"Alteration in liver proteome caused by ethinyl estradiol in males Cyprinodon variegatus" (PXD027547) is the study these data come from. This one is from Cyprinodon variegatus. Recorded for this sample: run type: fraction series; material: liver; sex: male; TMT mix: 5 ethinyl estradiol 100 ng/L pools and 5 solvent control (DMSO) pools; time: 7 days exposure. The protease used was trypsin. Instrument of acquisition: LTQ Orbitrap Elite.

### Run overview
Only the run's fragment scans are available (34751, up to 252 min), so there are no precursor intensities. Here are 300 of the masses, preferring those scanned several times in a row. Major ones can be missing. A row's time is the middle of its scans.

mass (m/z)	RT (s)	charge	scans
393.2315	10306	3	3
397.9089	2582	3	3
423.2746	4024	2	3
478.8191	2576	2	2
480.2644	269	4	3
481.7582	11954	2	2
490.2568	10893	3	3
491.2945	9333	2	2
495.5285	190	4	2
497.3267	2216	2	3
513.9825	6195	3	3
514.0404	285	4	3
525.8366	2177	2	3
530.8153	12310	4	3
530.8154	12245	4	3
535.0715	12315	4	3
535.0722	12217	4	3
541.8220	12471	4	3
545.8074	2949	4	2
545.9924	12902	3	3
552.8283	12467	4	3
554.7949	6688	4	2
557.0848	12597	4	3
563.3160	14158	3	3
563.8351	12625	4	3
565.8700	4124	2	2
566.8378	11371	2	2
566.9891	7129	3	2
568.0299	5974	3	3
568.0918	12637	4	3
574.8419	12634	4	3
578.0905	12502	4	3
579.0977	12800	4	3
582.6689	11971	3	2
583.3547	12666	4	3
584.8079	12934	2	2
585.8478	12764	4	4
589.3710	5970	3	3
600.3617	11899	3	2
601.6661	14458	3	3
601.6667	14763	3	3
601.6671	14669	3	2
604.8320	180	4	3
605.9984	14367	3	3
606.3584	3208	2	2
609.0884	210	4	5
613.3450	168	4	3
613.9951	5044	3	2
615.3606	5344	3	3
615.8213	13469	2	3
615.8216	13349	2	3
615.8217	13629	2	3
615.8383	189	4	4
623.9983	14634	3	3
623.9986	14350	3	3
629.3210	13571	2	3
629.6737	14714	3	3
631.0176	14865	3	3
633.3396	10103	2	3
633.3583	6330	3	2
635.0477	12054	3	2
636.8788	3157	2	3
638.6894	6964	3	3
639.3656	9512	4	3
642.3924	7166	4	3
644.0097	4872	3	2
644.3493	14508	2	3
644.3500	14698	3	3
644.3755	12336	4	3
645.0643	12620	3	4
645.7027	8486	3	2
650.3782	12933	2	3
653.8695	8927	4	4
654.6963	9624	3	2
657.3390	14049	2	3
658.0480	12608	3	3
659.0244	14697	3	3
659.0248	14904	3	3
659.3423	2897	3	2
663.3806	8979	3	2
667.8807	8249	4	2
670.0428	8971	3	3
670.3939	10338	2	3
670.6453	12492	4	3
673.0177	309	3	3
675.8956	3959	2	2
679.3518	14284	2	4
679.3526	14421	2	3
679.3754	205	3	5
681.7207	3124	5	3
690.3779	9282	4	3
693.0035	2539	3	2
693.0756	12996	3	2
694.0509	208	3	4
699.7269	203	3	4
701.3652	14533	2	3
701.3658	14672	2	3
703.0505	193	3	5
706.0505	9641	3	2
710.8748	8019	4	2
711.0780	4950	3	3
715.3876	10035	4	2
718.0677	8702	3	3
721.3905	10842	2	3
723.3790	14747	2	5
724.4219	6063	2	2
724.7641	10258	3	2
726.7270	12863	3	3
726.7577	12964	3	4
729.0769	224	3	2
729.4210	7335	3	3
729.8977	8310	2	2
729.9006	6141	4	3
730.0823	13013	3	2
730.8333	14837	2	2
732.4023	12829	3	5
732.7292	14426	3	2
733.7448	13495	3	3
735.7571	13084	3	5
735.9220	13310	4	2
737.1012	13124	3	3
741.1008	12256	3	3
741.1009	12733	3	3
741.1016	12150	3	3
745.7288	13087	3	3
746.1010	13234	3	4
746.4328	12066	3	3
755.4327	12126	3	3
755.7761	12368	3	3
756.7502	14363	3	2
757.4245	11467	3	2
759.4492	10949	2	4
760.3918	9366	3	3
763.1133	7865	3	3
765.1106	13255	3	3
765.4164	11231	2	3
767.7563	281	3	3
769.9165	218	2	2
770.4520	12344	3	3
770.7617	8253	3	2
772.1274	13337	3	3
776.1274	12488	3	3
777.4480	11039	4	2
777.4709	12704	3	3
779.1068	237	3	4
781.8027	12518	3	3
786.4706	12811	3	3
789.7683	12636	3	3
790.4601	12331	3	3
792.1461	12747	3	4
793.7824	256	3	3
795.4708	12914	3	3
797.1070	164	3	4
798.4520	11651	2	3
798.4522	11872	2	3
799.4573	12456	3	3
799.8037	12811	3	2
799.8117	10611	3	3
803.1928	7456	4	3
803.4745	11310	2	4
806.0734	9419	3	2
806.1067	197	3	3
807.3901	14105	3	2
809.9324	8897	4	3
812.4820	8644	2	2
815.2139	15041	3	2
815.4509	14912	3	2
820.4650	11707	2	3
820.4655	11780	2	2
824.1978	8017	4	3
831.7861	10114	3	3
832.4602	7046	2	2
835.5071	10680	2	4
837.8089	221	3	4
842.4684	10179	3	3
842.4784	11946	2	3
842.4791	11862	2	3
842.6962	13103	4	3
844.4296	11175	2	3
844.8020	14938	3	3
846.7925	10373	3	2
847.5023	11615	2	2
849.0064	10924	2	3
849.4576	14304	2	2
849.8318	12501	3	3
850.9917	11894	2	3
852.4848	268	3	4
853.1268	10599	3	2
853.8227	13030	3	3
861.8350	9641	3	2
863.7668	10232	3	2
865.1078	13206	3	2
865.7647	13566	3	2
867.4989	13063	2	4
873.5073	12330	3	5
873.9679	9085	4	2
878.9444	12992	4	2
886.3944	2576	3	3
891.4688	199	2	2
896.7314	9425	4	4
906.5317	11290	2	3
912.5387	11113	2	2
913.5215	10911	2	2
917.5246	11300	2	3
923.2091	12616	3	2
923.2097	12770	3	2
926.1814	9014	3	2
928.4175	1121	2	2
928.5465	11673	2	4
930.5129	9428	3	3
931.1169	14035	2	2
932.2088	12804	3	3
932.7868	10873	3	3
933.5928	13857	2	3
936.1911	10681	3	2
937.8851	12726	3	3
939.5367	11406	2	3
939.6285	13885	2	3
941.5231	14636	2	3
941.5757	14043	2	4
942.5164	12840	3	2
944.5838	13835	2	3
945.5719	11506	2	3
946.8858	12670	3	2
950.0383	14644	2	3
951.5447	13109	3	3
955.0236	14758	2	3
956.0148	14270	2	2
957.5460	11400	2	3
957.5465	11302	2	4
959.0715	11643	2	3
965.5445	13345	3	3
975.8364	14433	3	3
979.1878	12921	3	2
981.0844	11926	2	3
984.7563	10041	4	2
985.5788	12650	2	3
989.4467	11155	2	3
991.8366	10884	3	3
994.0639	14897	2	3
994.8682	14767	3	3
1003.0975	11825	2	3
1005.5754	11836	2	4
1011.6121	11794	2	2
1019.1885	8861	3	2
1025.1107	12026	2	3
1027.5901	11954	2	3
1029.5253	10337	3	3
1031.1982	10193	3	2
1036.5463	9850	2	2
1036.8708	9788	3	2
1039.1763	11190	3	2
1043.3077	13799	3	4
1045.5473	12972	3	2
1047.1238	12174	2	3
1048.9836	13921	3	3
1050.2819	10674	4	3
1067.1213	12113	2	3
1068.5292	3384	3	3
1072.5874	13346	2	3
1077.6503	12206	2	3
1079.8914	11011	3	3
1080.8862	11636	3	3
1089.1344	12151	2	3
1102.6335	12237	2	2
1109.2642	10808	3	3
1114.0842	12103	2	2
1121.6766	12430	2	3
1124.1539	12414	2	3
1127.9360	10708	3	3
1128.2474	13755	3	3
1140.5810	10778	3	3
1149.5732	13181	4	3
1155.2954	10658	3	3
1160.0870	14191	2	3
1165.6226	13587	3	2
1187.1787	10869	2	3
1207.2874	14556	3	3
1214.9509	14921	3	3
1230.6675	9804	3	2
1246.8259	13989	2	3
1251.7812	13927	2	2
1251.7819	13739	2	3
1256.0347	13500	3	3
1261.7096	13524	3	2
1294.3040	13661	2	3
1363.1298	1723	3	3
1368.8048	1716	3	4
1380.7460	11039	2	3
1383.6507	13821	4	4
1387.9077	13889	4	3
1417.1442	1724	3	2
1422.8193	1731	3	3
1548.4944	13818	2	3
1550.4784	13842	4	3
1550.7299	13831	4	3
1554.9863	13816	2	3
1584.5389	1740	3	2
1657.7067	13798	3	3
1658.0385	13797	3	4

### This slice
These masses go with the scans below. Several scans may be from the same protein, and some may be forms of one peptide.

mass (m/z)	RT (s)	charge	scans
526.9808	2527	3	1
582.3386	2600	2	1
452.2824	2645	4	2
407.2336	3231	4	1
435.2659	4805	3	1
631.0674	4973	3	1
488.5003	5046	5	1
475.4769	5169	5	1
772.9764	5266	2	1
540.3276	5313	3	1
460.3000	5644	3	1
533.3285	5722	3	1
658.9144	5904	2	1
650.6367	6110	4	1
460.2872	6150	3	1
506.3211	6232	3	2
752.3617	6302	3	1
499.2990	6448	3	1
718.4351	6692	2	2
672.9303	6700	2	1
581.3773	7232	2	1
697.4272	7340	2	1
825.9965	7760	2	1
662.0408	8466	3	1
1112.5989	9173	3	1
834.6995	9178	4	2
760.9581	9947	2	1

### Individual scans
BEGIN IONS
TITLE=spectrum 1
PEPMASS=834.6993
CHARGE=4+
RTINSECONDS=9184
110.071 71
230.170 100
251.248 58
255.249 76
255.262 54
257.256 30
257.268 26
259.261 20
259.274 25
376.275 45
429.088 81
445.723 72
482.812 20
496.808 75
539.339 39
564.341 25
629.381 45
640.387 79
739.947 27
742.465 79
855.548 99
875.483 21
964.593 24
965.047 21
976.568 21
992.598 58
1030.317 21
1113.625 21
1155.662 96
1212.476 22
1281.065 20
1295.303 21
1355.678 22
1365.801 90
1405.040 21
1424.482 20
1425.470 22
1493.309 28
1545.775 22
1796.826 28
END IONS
Annotated peaks:
mz,ion
110.071,immonium H
230.170,cleaved tag
376.275,y1
496.808,b8^2
539.339,y2
629.381,b5
640.387,y3
739.947,b12^2
742.465,b6
855.548,b7
875.483,b15-NH3^2
992.598,b8
1155.662,b9
1365.801,b11
Matches:
1. (tmt)-AASLGLLHYPILNSSLDEGC(cam)QNITYK(tmt) 0.90
From: Dihydrolipoamide acetyltransferase component of pyruvate dehydrogenase complex (A0A3Q2D7W0)

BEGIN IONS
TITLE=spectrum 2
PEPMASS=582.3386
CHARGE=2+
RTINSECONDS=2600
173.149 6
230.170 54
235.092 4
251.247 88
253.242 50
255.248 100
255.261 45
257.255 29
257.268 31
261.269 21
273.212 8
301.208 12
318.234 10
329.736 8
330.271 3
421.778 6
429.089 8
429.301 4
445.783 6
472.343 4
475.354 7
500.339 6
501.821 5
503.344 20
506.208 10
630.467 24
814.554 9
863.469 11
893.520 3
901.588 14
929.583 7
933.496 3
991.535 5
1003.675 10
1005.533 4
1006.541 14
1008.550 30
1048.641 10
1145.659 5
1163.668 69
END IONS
Annotated peaks:
mz,ion
230.170,cleaved tag
235.092,y2
273.212,a1
301.208,b1
506.208,y5
630.467,a2
863.469,y6
901.588,a5
929.583,b5
1163.668,parent
Matches:
1. (tmt)-AK(tmt)EAAES 0.90
From: Mitochondrial pyruvate carrier (A0A3Q2E8Q8)

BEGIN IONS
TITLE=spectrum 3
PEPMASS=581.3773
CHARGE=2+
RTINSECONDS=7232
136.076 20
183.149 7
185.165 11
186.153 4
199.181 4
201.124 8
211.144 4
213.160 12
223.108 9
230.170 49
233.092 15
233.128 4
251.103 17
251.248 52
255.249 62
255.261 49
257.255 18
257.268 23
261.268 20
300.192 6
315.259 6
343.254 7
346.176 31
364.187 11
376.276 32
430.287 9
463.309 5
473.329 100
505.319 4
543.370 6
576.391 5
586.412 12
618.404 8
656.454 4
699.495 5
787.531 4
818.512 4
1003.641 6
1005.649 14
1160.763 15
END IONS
Annotated peaks:
mz,ion
136.076,immonium Y
223.108,a2
230.170,cleaved tag
233.092,b2-H2O
251.103,b2
300.192,internal SLV
346.176,b3-H2O
364.187,b3
376.276,y1
473.329,y2
586.412,y3
699.495,y4
Matches:
1. YSLVIIPK(tmt) 0.99
From: Mitochondrial pyruvate carrier (A0A3Q2E8Q8)

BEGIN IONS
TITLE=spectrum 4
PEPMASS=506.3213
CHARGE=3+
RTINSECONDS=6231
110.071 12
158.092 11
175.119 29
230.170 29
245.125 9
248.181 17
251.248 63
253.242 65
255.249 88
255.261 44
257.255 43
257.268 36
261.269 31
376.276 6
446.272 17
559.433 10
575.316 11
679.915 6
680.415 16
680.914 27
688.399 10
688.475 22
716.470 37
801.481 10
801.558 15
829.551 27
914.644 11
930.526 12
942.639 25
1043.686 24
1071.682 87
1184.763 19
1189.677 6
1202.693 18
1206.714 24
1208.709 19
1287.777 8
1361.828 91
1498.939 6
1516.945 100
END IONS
Annotated peaks:
mz,ion
158.092,y1-NH3
175.119,y1
230.170,cleaved tag
245.125,y2-NH3
446.272,y4
559.433,a1
575.316,y5
688.399,y6
688.475,a2
716.470,b2
801.481,y7
801.558,a3
829.551,b3
914.644,a4
930.526,y8
942.639,b4
1043.686,a5
1071.682,b5
1184.763,b6
1516.945,parent
Matches:
1. (tmt)-K(tmt)ELLELASR 0.99
From: Vigilin (A0A3Q2GMX5)

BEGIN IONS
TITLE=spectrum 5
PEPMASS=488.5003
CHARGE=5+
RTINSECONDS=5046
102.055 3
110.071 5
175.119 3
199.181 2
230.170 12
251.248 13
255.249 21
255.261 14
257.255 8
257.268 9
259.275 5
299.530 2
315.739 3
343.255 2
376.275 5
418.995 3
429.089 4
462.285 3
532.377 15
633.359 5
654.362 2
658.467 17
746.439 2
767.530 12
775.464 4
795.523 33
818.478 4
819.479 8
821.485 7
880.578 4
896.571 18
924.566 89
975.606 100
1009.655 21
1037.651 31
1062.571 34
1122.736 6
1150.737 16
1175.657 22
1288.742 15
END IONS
Annotated peaks:
mz,ion
102.055,immonium E
110.071,immonium H
175.119,y1
230.170,cleaved tag
532.377,y2
658.467,b2
767.530,a3
775.464,y4
795.523,b3
896.571,a4
924.566,b4
1009.655,a5
1037.651,b5
1062.571,y7
1122.736,a6
1150.737,b6
1175.657,y8
1288.742,y9
Matches:
1. (tmt)-AK(tmt)HEILLISAEQDK(tmt)R 0.99
From: Vigilin (A0A3Q2GMX5)

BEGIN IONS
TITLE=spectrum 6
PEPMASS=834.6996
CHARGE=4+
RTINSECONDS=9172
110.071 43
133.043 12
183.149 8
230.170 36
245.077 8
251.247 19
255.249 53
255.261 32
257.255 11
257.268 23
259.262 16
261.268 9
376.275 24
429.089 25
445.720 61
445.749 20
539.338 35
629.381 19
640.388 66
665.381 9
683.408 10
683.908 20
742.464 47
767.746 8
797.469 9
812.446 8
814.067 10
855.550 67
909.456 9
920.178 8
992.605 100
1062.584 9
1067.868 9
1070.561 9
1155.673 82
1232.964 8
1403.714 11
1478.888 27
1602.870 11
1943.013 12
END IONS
The same precursor as scan 1 and at about the same time. Shared peaks include scan 1's b5, b6, b7, b8, b9, y1, y2 and y3.
Annotated peaks:
mz,ion
110.071,immonium H
133.043,immonium C(cam)
230.170,cleaved tag
245.077,internal DE
376.275,y1
539.338,y2
629.381,b5
640.388,y3
683.408,b11^2
742.464,b6
855.550,b7
992.605,b8
1062.584,b18^2
1155.673,b9
1478.888,b12
Matches:
1. (tmt)-AASLGLLHYPILNSSLDEGC(cam)QNITYK(tmt) 0.90
From: Dihydrolipoamide acetyltransferase component of pyruvate dehydrogenase complex (A0A3Q2D7W0)

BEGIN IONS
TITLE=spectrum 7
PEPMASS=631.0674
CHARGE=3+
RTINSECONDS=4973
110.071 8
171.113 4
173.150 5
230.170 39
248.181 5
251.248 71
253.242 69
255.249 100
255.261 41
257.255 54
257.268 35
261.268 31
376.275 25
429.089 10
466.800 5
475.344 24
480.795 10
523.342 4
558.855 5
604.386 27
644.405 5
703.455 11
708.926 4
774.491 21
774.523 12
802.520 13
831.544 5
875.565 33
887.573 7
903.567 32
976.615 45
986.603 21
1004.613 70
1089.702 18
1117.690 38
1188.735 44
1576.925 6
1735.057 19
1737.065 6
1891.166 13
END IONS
Annotated peaks:
mz,ion
230.170,cleaved tag
376.275,y1
475.344,y2
604.386,y3
644.405,b8^2
703.455,y4
708.926,b9^2
774.491,y5
774.523,a3
802.520,b3
875.565,a4
887.573,y6
903.567,b4
976.615,a5
986.603,b5-H2O
1004.613,b5
1089.702,a6
1117.690,b6
1188.735,b7
Matches:
1. (tmt)-K(tmt)NTTTIAVEVK(tmt) 0.99
From: Vigilin (A0A3Q2GMX5)

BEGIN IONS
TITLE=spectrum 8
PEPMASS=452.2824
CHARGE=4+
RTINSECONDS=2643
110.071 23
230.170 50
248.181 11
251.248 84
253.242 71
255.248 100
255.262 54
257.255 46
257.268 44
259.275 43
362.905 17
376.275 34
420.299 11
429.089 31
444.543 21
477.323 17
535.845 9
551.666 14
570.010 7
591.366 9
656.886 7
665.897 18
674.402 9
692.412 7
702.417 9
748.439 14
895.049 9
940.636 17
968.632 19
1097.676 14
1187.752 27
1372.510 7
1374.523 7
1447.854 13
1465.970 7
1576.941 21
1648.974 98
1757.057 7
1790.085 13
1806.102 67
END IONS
Annotated peaks:
mz,ion
230.170,cleaved tag
376.275,y1
420.299,b3-NH3^2
477.323,y2
591.366,y3
656.886,b7-NH3^2
674.402,y4-H2O
692.412,y4
968.632,b4-NH3
1097.676,b5-NH3
1806.102,parent
Matches:
1. (tmt)-K(tmt)IREETNTK(tmt) 0.90
From: Vigilin (A0A3Q2GMX5)

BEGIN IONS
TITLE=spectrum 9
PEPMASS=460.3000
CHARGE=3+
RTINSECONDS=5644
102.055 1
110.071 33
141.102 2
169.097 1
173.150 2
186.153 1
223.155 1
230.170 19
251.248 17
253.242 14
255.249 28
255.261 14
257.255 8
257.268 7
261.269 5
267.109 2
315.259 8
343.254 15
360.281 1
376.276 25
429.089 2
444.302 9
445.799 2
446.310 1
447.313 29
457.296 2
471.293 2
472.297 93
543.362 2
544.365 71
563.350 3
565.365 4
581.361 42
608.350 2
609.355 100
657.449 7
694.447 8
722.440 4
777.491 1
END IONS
Annotated peaks:
mz,ion
102.055,immonium E
110.071,immonium H
141.102,internal PA-CO
169.097,internal PA
230.170,cleaved tag
267.109,internal EH
315.259,a1
343.254,b1
376.276,y1
444.302,a2
447.313,y2
472.297,b2
544.365,y3
581.361,a3
609.355,b3
657.449,y4
694.447,a4
722.440,b4
Matches:
1. (tmt)-IEHILPAK(tmt) 0.99
From: Mitochondrial pyruvate carrier (A0A3Q2E8Q8)

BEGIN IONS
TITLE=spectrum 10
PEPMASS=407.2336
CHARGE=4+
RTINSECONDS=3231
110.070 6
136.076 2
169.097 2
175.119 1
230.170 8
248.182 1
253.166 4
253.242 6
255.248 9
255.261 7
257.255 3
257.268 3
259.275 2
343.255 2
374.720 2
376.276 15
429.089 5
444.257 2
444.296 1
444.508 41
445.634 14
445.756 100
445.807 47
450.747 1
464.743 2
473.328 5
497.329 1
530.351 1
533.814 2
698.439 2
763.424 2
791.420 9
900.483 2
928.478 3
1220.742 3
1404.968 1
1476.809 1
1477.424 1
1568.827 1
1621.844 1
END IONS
Annotated peaks:
mz,ion
110.070,immonium H
136.076,immonium Y
175.119,b3-H2O^2
230.170,cleaved tag
253.166,b2-NH3
376.276,y1
464.743,b7^2
473.328,y2
530.351,y3
698.439,y5
763.424,a6
791.420,b6
900.483,a7
928.478,b7
Matches:
1. LRPFYNHPAGPK(tmt) 0.90
From: Mitochondrial pyruvate carrier (A0A3Q2E8Q8)

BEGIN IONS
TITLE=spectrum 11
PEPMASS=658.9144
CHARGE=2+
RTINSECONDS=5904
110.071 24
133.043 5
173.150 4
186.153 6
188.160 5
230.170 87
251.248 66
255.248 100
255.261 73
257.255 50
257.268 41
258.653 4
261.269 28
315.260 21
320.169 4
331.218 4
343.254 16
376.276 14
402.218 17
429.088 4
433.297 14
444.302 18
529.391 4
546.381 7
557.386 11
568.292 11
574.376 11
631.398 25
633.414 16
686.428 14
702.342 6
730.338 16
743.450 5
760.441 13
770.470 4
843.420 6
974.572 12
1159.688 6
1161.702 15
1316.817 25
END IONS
Annotated peaks:
mz,ion
230.170,cleaved tag
315.260,a1
343.254,b1
376.276,y1
444.302,b2
529.391,a3
557.386,b3
574.376,y3
631.398,y4
686.428,b4
743.450,b5
760.441,y5
974.572,y7
1316.817,parent
Matches:
1. (tmt)-ITLEGPTK(tmt) 0.99
From: Vigilin (A0A3Q2GMX5)
Likely also present: (tmt)-GDPC(cam)ALC(cam)SLHSIGK(tmt) (3+, m/z 658.35): b2 402.218, y2 433.297, y3 546.381, y4 633.414, b5 730.338, y5 770.470, b6 843.420

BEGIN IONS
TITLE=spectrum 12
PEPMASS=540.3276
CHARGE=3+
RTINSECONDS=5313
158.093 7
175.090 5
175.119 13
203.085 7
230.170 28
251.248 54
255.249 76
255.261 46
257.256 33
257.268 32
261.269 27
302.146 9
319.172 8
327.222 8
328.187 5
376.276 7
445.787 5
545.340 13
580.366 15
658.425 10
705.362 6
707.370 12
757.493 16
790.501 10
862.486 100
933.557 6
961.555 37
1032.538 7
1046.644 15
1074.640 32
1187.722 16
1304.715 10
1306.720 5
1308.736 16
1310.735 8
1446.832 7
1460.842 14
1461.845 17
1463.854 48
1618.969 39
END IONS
Annotated peaks:
mz,ion
158.093,y1-NH3
175.119,y1
230.170,cleaved tag
302.146,y3-NH3
319.172,y3
328.187,internal DVI
545.340,y5
658.425,y6
757.493,y7
862.486,b3
933.557,a4
961.555,b4
1046.644,a5
1074.640,b5
1187.722,b6
1618.969,parent
Matches:
1. (tmt)-K(tmt)C(cam)DVILISGR 0.99
From: Vigilin (A0A3Q2GMX5)

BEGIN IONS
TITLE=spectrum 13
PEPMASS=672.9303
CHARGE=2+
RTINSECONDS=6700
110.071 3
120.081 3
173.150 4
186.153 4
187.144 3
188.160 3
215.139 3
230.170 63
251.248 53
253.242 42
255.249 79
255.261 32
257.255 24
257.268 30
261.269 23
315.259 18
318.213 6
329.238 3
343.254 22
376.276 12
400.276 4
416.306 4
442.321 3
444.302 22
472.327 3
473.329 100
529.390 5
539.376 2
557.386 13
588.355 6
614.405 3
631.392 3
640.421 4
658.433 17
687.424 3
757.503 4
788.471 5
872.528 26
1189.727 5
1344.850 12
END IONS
Annotated peaks:
mz,ion
230.170,cleaved tag
315.259,a1
343.254,b1
376.276,y1
416.306,a2
444.302,b2
473.329,y2
529.390,a3
539.376,b3-H2O
557.386,b3
588.355,y3
640.421,b4-H2O
658.433,b4
687.424,y4
757.503,b5
788.471,y5
872.528,b6
1344.850,parent
Matches:
1. (tmt)-LTITVDPK(tmt) 0.99
From: Vigilin (A0A3Q2GMX5)

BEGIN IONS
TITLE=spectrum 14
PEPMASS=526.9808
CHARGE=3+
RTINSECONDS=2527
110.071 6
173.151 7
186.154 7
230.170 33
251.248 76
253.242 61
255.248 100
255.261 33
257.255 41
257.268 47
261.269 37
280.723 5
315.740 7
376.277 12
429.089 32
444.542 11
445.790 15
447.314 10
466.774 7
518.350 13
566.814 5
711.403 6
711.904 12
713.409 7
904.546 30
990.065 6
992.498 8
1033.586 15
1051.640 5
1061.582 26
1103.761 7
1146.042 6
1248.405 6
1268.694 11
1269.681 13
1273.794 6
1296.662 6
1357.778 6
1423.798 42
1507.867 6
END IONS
Annotated peaks:
mz,ion
230.170,cleaved tag
376.277,y1
447.314,y2
466.774,b4^2
518.350,y3
566.814,b6^2
992.498,y7
1033.586,a5
1061.582,b5
Matches:
1. (tmt)-K(tmt)ANC(cam)EAAK(tmt) 0.90
From: Vigilin (A0A3Q2GMX5)

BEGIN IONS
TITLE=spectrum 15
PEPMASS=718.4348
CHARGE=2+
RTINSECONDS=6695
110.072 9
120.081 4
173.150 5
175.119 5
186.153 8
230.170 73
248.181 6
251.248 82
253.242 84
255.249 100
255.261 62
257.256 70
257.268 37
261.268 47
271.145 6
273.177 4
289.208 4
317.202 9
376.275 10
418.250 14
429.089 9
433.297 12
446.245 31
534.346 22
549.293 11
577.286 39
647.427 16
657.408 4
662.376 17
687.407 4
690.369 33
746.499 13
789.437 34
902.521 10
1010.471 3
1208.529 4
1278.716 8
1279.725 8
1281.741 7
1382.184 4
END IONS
Annotated peaks:
mz,ion
230.170,cleaved tag
289.208,a1
317.202,b1
376.275,y1
418.250,a2
433.297,y2
446.245,b2
534.346,y3
549.293,a3
577.286,b3
647.427,y4
662.376,a4
690.369,b4
746.499,y5
789.437,b5
902.521,b6
Matches:
1. (tmt)-SEMIVITGK(tmt) 0.99
From: Vigilin (A0A3Q2GMX5)

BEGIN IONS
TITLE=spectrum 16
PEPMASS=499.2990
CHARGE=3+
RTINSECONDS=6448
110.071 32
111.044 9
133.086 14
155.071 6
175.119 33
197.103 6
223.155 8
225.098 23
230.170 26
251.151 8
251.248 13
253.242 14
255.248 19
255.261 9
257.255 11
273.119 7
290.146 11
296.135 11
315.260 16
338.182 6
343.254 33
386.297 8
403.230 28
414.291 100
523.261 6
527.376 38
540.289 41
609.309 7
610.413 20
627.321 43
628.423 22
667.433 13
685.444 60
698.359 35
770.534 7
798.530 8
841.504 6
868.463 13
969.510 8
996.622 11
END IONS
Annotated peaks:
mz,ion
110.071,immonium H
175.119,y1
197.103,internal SH-CO
223.155,internal HL-CO
225.098,internal SH
230.170,cleaved tag
251.151,internal HL
273.119,y2-NH3
290.146,y2
296.135,internal ASH
315.260,a1
338.182,internal SHL
343.254,b1
386.297,a2
403.230,y3
414.291,b2
523.261,y4-NH3
527.376,b3
540.289,y4
609.309,y5-H2O
610.413,b4-H2O
627.321,y5
628.423,b4
667.433,b5-H2O
685.444,b5
698.359,y6
770.534,a6
798.530,b6
868.463,y8
969.510,y9
Matches:
1. (tmt)-IAITGLASHLDR 0.99
From: Vigilin (A0A3Q2GMX5)

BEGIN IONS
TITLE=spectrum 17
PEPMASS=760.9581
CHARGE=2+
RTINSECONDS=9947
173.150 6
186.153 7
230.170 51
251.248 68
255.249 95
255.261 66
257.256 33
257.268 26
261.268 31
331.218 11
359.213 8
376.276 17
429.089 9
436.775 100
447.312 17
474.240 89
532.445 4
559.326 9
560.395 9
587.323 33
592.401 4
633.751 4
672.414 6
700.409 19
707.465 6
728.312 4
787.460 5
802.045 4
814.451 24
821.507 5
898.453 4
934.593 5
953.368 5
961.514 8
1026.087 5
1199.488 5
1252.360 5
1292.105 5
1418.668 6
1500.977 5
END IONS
Annotated peaks:
mz,ion
230.170,cleaved tag
331.218,a1
359.213,b1
376.276,y1
447.312,y2
474.240,b2
559.326,a3
560.395,y3
587.323,b3
672.414,a4
700.409,b4
707.465,y4
814.451,b5
821.507,y5
934.593,y6
961.514,b6
Matches:
1. (tmt)-EDILNFLAK(tmt) 0.99
From: Dihydrolipoamide acetyltransferase component of pyruvate dehydrogenase complex (A0A3Q2D7W0)

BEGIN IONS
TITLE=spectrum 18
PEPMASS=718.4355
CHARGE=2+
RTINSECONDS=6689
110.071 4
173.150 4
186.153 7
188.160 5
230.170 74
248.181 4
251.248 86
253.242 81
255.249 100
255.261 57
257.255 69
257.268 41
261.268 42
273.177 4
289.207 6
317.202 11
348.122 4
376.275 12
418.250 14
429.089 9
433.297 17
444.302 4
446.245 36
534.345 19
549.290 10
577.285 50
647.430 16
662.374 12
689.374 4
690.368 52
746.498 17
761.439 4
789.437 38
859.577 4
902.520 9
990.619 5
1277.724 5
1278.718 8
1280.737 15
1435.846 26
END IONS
The same precursor as scan 15 and at about the same time. Recurring here: that scan's b4, b5, b6, y1, y2, y3, y4 and y5.
Annotated peaks:
mz,ion
230.170,cleaved tag
289.207,a1
317.202,b1
376.275,y1
418.250,a2
433.297,y2
446.245,b2
534.345,y3
549.290,a3
577.285,b3
647.430,y4
662.374,a4
690.368,b4
746.498,y5
761.439,a5
789.437,b5
859.577,y6
902.520,b6
990.619,y7
Matches:
1. (tmt)-SEMIVITGK(tmt) 0.99
From: Vigilin (A0A3Q2GMX5)

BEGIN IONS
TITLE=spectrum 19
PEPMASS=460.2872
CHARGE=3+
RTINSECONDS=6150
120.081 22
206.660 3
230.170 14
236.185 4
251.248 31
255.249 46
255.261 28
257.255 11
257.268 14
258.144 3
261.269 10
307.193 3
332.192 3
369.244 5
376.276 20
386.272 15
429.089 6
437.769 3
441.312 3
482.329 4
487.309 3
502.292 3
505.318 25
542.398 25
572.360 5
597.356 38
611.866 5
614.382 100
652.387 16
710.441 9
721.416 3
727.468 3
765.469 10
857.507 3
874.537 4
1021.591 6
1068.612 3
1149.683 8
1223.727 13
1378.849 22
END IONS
Annotated peaks:
mz,ion
120.081,immonium F
230.170,cleaved tag
376.276,y1
386.272,b1
437.769,b5^2
482.329,b2-NH3
487.309,y2-H2O
502.292,b6^2
505.318,y2
597.356,b3-NH3
614.382,b3
652.387,y3
710.441,b4-NH3
727.468,b4
765.469,y4
857.507,b5-NH3
874.537,b5
1378.849,parent
Matches:
1. (tmt)-RLDIFEK(tmt) 0.99
From: 26S proteasome non-ATPase regulatory subunit 1 (A0A3Q2E1T3)

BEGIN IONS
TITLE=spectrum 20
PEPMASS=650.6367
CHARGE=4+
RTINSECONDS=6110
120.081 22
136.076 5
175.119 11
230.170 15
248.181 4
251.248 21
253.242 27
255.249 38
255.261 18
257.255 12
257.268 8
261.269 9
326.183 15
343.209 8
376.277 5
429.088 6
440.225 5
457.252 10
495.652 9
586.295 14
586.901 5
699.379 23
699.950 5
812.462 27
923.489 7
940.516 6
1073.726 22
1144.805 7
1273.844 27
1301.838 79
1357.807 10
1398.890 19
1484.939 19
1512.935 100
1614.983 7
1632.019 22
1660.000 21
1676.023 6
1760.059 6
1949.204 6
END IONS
Annotated peaks:
mz,ion
120.081,immonium F
175.119,y1
230.170,cleaved tag
326.183,y3-NH3
343.209,y3
440.225,y4-NH3
457.252,y4
586.295,y5
586.901,b4^2
699.379,y6
699.950,b6^2
812.462,y7
923.489,y8-NH3
940.516,y8
1073.726,b3
1273.844,a5
1301.838,b5
1398.890,b6
1484.939,a7
1512.935,b7
1660.000,b8
Matches:
1. (tmt)-K(tmt)K(tmt)EVEPNFQLLENPAR 0.99
From: 26S proteasome non-ATPase regulatory subunit 1 (A0A3Q2E1T3)

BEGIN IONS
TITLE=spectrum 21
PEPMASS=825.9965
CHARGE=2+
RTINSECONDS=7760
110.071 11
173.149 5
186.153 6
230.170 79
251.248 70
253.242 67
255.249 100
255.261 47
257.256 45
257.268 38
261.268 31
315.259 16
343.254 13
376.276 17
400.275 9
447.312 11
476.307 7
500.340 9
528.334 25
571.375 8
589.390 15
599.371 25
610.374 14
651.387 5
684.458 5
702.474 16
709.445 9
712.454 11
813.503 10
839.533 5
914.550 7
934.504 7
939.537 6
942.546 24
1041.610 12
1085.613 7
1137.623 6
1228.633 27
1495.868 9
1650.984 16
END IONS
Annotated peaks:
mz,ion
230.170,cleaved tag
315.259,a1
343.254,b1
376.276,y1
400.275,b2
447.312,y2
500.340,a3
528.334,b3
571.375,a4
599.371,b4
610.374,y3
684.458,a5
709.445,y4
712.454,b5
813.503,b6
914.550,a7
939.537,y6
942.546,b7
1041.610,b8
1650.984,parent
Matches:
1. (tmt)-LGQALTEVYAK(tmt) 0.99
From: Vigilin (A0A3Q2GMX5)

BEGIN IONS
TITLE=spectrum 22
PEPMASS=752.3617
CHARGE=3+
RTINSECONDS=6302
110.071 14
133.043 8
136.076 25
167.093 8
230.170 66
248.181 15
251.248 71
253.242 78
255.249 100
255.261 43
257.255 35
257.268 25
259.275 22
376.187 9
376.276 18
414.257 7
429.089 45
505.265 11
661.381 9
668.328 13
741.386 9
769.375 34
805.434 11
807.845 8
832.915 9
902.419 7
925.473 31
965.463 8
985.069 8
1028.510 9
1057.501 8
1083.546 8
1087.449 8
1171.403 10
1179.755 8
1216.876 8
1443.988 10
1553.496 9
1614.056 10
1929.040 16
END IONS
Annotated peaks:
mz,ion
133.043,immonium C(cam)
136.076,immonium Y
230.170,cleaved tag
376.276,y1
505.265,b3
661.381,y4
668.328,b4
769.375,b5
805.434,y6
925.473,b7
965.463,y7
Matches:
1. (tmt)-SGMYTVGMAYC(cam)GSGNNK(tmt) 0.99
From: 26S proteasome non-ATPase regulatory subunit 1 (A0A3Q2E1T3)

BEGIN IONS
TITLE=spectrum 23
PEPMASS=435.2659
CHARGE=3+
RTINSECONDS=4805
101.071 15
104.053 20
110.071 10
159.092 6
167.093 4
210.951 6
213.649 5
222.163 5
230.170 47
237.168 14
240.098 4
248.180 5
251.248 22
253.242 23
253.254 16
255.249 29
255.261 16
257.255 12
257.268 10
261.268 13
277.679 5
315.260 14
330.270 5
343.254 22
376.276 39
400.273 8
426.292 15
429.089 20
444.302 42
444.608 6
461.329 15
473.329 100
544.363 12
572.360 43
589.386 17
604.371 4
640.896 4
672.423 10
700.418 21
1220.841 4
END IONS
Annotated peaks:
mz,ion
101.071,immonium Q
104.053,immonium M
230.170,cleaved tag
237.168,y2^2
315.260,a1
343.254,b1
376.276,y1
426.292,b2-H2O
444.302,b2
473.329,y2
544.363,a3
572.360,b3
604.371,y3
672.423,a4
700.418,b4
Matches:
1. (tmt)-ITQQMPK(tmt) 0.99
From: Vigilin (A0A3Q2GMX5)

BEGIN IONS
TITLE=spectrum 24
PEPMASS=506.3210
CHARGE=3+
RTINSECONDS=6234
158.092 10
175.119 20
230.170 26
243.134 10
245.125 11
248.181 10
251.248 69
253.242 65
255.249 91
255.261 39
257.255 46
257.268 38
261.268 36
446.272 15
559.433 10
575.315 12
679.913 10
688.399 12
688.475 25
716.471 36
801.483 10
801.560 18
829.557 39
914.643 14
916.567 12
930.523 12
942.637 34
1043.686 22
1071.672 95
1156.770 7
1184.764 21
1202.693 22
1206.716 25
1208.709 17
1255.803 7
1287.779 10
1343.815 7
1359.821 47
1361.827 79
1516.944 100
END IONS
The same precursor as scan 4 and at about the same time. The peaks in common include scan 4's b5, b6, y1, y4, y5, y6, y7 and y8.
Annotated peaks:
mz,ion
158.092,y1-NH3
175.119,y1
230.170,cleaved tag
245.125,y2-NH3
446.272,y4
559.433,a1
575.315,y5
688.399,y6
688.475,a2
716.471,b2
801.483,y7
801.560,a3
829.557,b3
914.643,a4
930.523,y8
942.637,b4
1043.686,a5
1071.672,b5
1156.770,a6
1184.764,b6
1255.803,b7
1516.944,parent
Matches:
1. (tmt)-K(tmt)ELLELASR 0.99
From: Vigilin (A0A3Q2GMX5)

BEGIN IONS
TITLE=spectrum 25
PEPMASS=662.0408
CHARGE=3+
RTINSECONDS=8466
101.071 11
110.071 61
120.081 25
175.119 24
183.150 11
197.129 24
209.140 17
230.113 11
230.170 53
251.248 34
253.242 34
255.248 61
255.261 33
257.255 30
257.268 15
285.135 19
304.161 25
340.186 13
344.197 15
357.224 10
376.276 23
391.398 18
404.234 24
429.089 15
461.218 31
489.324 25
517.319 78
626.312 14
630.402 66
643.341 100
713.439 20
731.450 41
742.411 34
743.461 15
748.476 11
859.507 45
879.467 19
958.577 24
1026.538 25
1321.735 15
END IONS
Annotated peaks:
mz,ion
101.071,immonium Q
110.071,immonium H
120.081,immonium F
175.119,y1
197.129,internal VP
230.113,internal TQ
230.170,cleaved tag
285.135,internal FH
304.161,y2
340.186,internal PLE
404.234,b2
489.324,a3
517.319,b3
626.312,y5-NH3
630.402,b4
643.341,y5
713.439,b5-H2O
731.450,b5
742.411,y6
859.507,b6
879.467,y7
958.577,b7
1026.538,y8
Matches:
1. (tmt)-SSIITQVFHVPLEER 0.99
From: Vigilin (A0A3Q2GMX5)

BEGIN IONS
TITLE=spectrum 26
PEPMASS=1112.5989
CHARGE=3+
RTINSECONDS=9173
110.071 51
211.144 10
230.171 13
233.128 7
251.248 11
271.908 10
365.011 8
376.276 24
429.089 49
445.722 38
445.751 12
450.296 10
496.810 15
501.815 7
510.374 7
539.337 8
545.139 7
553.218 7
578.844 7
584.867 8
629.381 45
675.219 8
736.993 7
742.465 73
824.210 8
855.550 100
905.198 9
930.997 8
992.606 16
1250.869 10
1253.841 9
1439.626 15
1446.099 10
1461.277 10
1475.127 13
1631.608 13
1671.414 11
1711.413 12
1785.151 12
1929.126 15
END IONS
The same neutral mass as scan 6, in a different charge state and at about the same time. Recurring here: that scan's b5, b6, b7, b8, y1 and y2.
Annotated peaks:
mz,ion
110.071,immonium H
211.144,internal PI
230.171,cleaved tag
376.276,y1
496.810,b8^2
539.337,y2
629.381,b5
742.465,b6
855.550,b7
992.606,b8
Matches:
1. (tmt)-AASLGLLHYPILNSSLDEGC(cam)QNITYK(tmt) 0.60
2. something else 0.40
From: Dihydrolipoamide acetyltransferase component of pyruvate dehydrogenase complex (A0A3Q2D7W0), if the peptide is right

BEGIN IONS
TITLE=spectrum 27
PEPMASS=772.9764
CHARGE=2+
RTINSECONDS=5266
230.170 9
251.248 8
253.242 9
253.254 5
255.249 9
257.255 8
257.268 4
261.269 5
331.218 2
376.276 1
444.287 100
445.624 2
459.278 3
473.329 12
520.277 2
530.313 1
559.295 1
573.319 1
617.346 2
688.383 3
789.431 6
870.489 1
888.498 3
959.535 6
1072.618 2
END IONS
Annotated peaks:
mz,ion
230.170,cleaved tag
331.218,b1
376.276,y1
459.278,b2
473.329,y2
530.313,b3
617.346,b4
688.383,b5
789.431,b6
870.489,b7-H2O
888.498,b7
959.535,b8
1072.618,b9
Matches:
1. (tmt)-TQASATVAIPK(tmt) 0.99
From: Vigilin (A0A3Q2GMX5)

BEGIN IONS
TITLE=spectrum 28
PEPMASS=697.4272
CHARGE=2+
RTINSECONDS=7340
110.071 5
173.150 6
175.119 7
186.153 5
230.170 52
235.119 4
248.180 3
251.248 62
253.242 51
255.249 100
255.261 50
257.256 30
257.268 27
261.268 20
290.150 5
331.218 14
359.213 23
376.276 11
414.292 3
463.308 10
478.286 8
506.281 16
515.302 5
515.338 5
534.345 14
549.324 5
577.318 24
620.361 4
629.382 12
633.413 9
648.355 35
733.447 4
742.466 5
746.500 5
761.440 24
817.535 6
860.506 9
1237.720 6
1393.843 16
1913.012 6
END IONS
Annotated peaks:
mz,ion
230.170,cleaved tag
290.150,internal FAA
331.218,a1
359.213,b1
376.276,y1
463.308,y2
478.286,a2
506.281,b2
534.345,y3
549.324,a3
577.318,b3
620.361,a4
633.413,y4
648.355,b4
733.447,a5
746.500,y5
761.440,b5
817.535,y6
860.506,b6
1393.843,parent
Matches:
1. (tmt)-EFAALVASK(tmt) 0.99
From: 26S proteasome non-ATPase regulatory subunit 1 (A0A3Q2E1T3)

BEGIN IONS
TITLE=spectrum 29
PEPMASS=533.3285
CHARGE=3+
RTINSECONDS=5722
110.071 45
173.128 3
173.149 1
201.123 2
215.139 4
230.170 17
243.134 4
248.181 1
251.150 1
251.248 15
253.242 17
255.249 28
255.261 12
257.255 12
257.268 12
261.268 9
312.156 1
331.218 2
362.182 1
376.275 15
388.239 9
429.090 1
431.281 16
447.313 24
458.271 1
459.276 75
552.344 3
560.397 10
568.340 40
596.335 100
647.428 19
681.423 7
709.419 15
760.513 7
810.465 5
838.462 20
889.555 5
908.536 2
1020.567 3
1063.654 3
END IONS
Annotated peaks:
mz,ion
110.071,immonium H
173.128,internal LS-CO
201.123,internal LS
215.139,internal LE-CO
230.170,cleaved tag
243.134,internal LE
251.150,internal HL
331.218,b1
376.275,y1
388.239,b2
431.281,a3
447.313,y2
459.276,b3
560.397,y3
568.340,a4
596.335,b4
647.428,y4
681.423,a5
709.419,b5
760.513,y5
810.465,a6
838.462,b6
889.555,y6
1020.567,b8-H2O
Matches:
1. (tmt)-TGAHLELSLAK(tmt) 0.90
2. (tmt)-TGAHIELSLAK(tmt) 0.10
From: Vigilin (A0A3Q2GMX5)

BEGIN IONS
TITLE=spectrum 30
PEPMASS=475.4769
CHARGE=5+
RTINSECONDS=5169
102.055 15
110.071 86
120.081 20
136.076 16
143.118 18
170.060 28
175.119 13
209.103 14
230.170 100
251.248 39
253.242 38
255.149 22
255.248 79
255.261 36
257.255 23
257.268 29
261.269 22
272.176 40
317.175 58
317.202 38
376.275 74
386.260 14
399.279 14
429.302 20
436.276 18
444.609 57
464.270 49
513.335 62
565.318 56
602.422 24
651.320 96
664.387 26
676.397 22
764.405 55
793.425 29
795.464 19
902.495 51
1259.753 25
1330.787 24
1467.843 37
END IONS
Annotated peaks:
mz,ion
102.055,immonium E
110.071,immonium H
120.081,immonium F
136.076,immonium Y
209.103,internal HA
230.170,cleaved tag
317.202,b1
376.275,y1
429.302,internal AK(tmt)
436.276,a2
464.270,b2
513.335,y2
565.318,b3
664.387,b4
676.397,y3
793.425,b5
902.495,y5
1259.753,y6
1330.787,y7
1467.843,y8
Matches:
1. (tmt)-SFTVELHAK(tmt)PEYHK(tmt) 0.99
From: Vigilin (A0A3Q2GMX5)

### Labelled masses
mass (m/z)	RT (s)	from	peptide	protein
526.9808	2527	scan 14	(tmt)-K(tmt)ANC(cam)EAAK(tmt)	Vigilin (A0A3Q2GMX5)
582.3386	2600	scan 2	(tmt)-AK(tmt)EAAES	Mitochondrial pyruvate carrier (A0A3Q2E8Q8)
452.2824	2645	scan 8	(tmt)-K(tmt)IREETNTK(tmt)	Vigilin (A0A3Q2GMX5)
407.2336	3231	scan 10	LRPFYNHPAGPK(tmt)	Mitochondrial pyruvate carrier (A0A3Q2E8Q8)
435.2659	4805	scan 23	(tmt)-ITQQMPK(tmt)	Vigilin (A0A3Q2GMX5)
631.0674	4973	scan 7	(tmt)-K(tmt)NTTTIAVEVK(tmt)	Vigilin (A0A3Q2GMX5)
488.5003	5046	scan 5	(tmt)-AK(tmt)HEILLISAEQDK(tmt)R	Vigilin (A0A3Q2GMX5)
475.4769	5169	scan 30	(tmt)-SFTVELHAK(tmt)PEYHK(tmt)	Vigilin (A0A3Q2GMX5)
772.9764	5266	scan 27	(tmt)-TQASATVAIPK(tmt)	Vigilin (A0A3Q2GMX5)
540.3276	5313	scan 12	(tmt)-K(tmt)C(cam)DVILISGR	Vigilin (A0A3Q2GMX5)
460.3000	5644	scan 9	(tmt)-IEHILPAK(tmt)	Mitochondrial pyruvate carrier (A0A3Q2E8Q8)
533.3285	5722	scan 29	(tmt)-TGAHLELSLAK(tmt)	Vigilin (A0A3Q2GMX5)
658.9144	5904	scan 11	(tmt)-ITLEGPTK(tmt)	Vigilin (A0A3Q2GMX5)
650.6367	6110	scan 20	(tmt)-K(tmt)K(tmt)EVEPNFQLLENPAR	26S proteasome non-ATPase regulatory subunit 1 (A0A3Q2E1T3)
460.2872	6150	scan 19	(tmt)-RLDIFEK(tmt)	26S proteasome non-ATPase regulatory subunit 1 (A0A3Q2E1T3)
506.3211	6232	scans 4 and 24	(tmt)-K(tmt)ELLELASR	Vigilin (A0A3Q2GMX5)
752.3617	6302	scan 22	(tmt)-SGMYTVGMAYC(cam)GSGNNK(tmt)	26S proteasome non-ATPase regulatory subunit 1 (A0A3Q2E1T3)
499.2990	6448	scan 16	(tmt)-IAITGLASHLDR	Vigilin (A0A3Q2GMX5)
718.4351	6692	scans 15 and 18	(tmt)-SEMIVITGK(tmt)	Vigilin (A0A3Q2GMX5)
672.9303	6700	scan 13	(tmt)-LTITVDPK(tmt)	Vigilin (A0A3Q2GMX5)
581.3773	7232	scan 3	YSLVIIPK(tmt)	Mitochondrial pyruvate carrier (A0A3Q2E8Q8)
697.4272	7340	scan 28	(tmt)-EFAALVASK(tmt)	26S proteasome non-ATPase regulatory subunit 1 (A0A3Q2E1T3)
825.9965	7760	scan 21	(tmt)-LGQALTEVYAK(tmt)	Vigilin (A0A3Q2GMX5)
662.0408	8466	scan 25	(tmt)-SSIITQVFHVPLEER	Vigilin (A0A3Q2GMX5)
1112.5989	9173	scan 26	(tmt)-AASLGLLHYPILNSSLDEGC(cam)QNITYK(tmt) (uncertain)	Dihydrolipoamide acetyltransferase component of pyruvate dehydrogenase complex (A0A3Q2D7W0), if the peptide is right
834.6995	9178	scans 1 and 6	(tmt)-AASLGLLHYPILNSSLDEGC(cam)QNITYK(tmt)	Dihydrolipoamide acetyltransferase component of pyruvate dehydrogenase complex (A0A3Q2D7W0)
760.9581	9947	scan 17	(tmt)-EDILNFLAK(tmt)	Dihydrolipoamide acetyltransferase component of pyruvate dehydrogenase complex (A0A3Q2D7W0)

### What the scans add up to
- Scans 1, 6 and 17: 2 peptides of Dihydrolipoamide acetyltransferase component of pyruvate dehydrogenase complex (A0A3Q2D7W0). These scans cover residues 206-214 and 328-353 of its 496 residues. Scan 26 may belong here too.
- Scans 2, 3, 9 and 10: 4 peptides of Mitochondrial pyruvate carrier (A0A3Q2E8Q8). These scans cover residues 15-34, 80-87 and 120-126 of its 126 residues.
- Scans 4, 5, 7, 8, 11, 12, 13, 14, 15, 16, 18, 21, 23, 24, 25, 27, 29 and 30: 16 peptides of Vigilin (A0A3Q2GMX5). These scans cover residues 74-88, 112-122, 150-160, 209-223, 294-304, 351-361, 391-397, 409-416, 496-504, 607-615, 625-641, 728-741, 946-955, 1017-1028 and 1054-1061 of its 1270 residues.
- Scans 19, 20, 22 and 28: 4 peptides of 26S proteasome non-ATPase regulatory subunit 1 (A0A3Q2E1T3). These scans cover residues 58-66, 160-166, 582-598 and 884-899 of its 969 residues.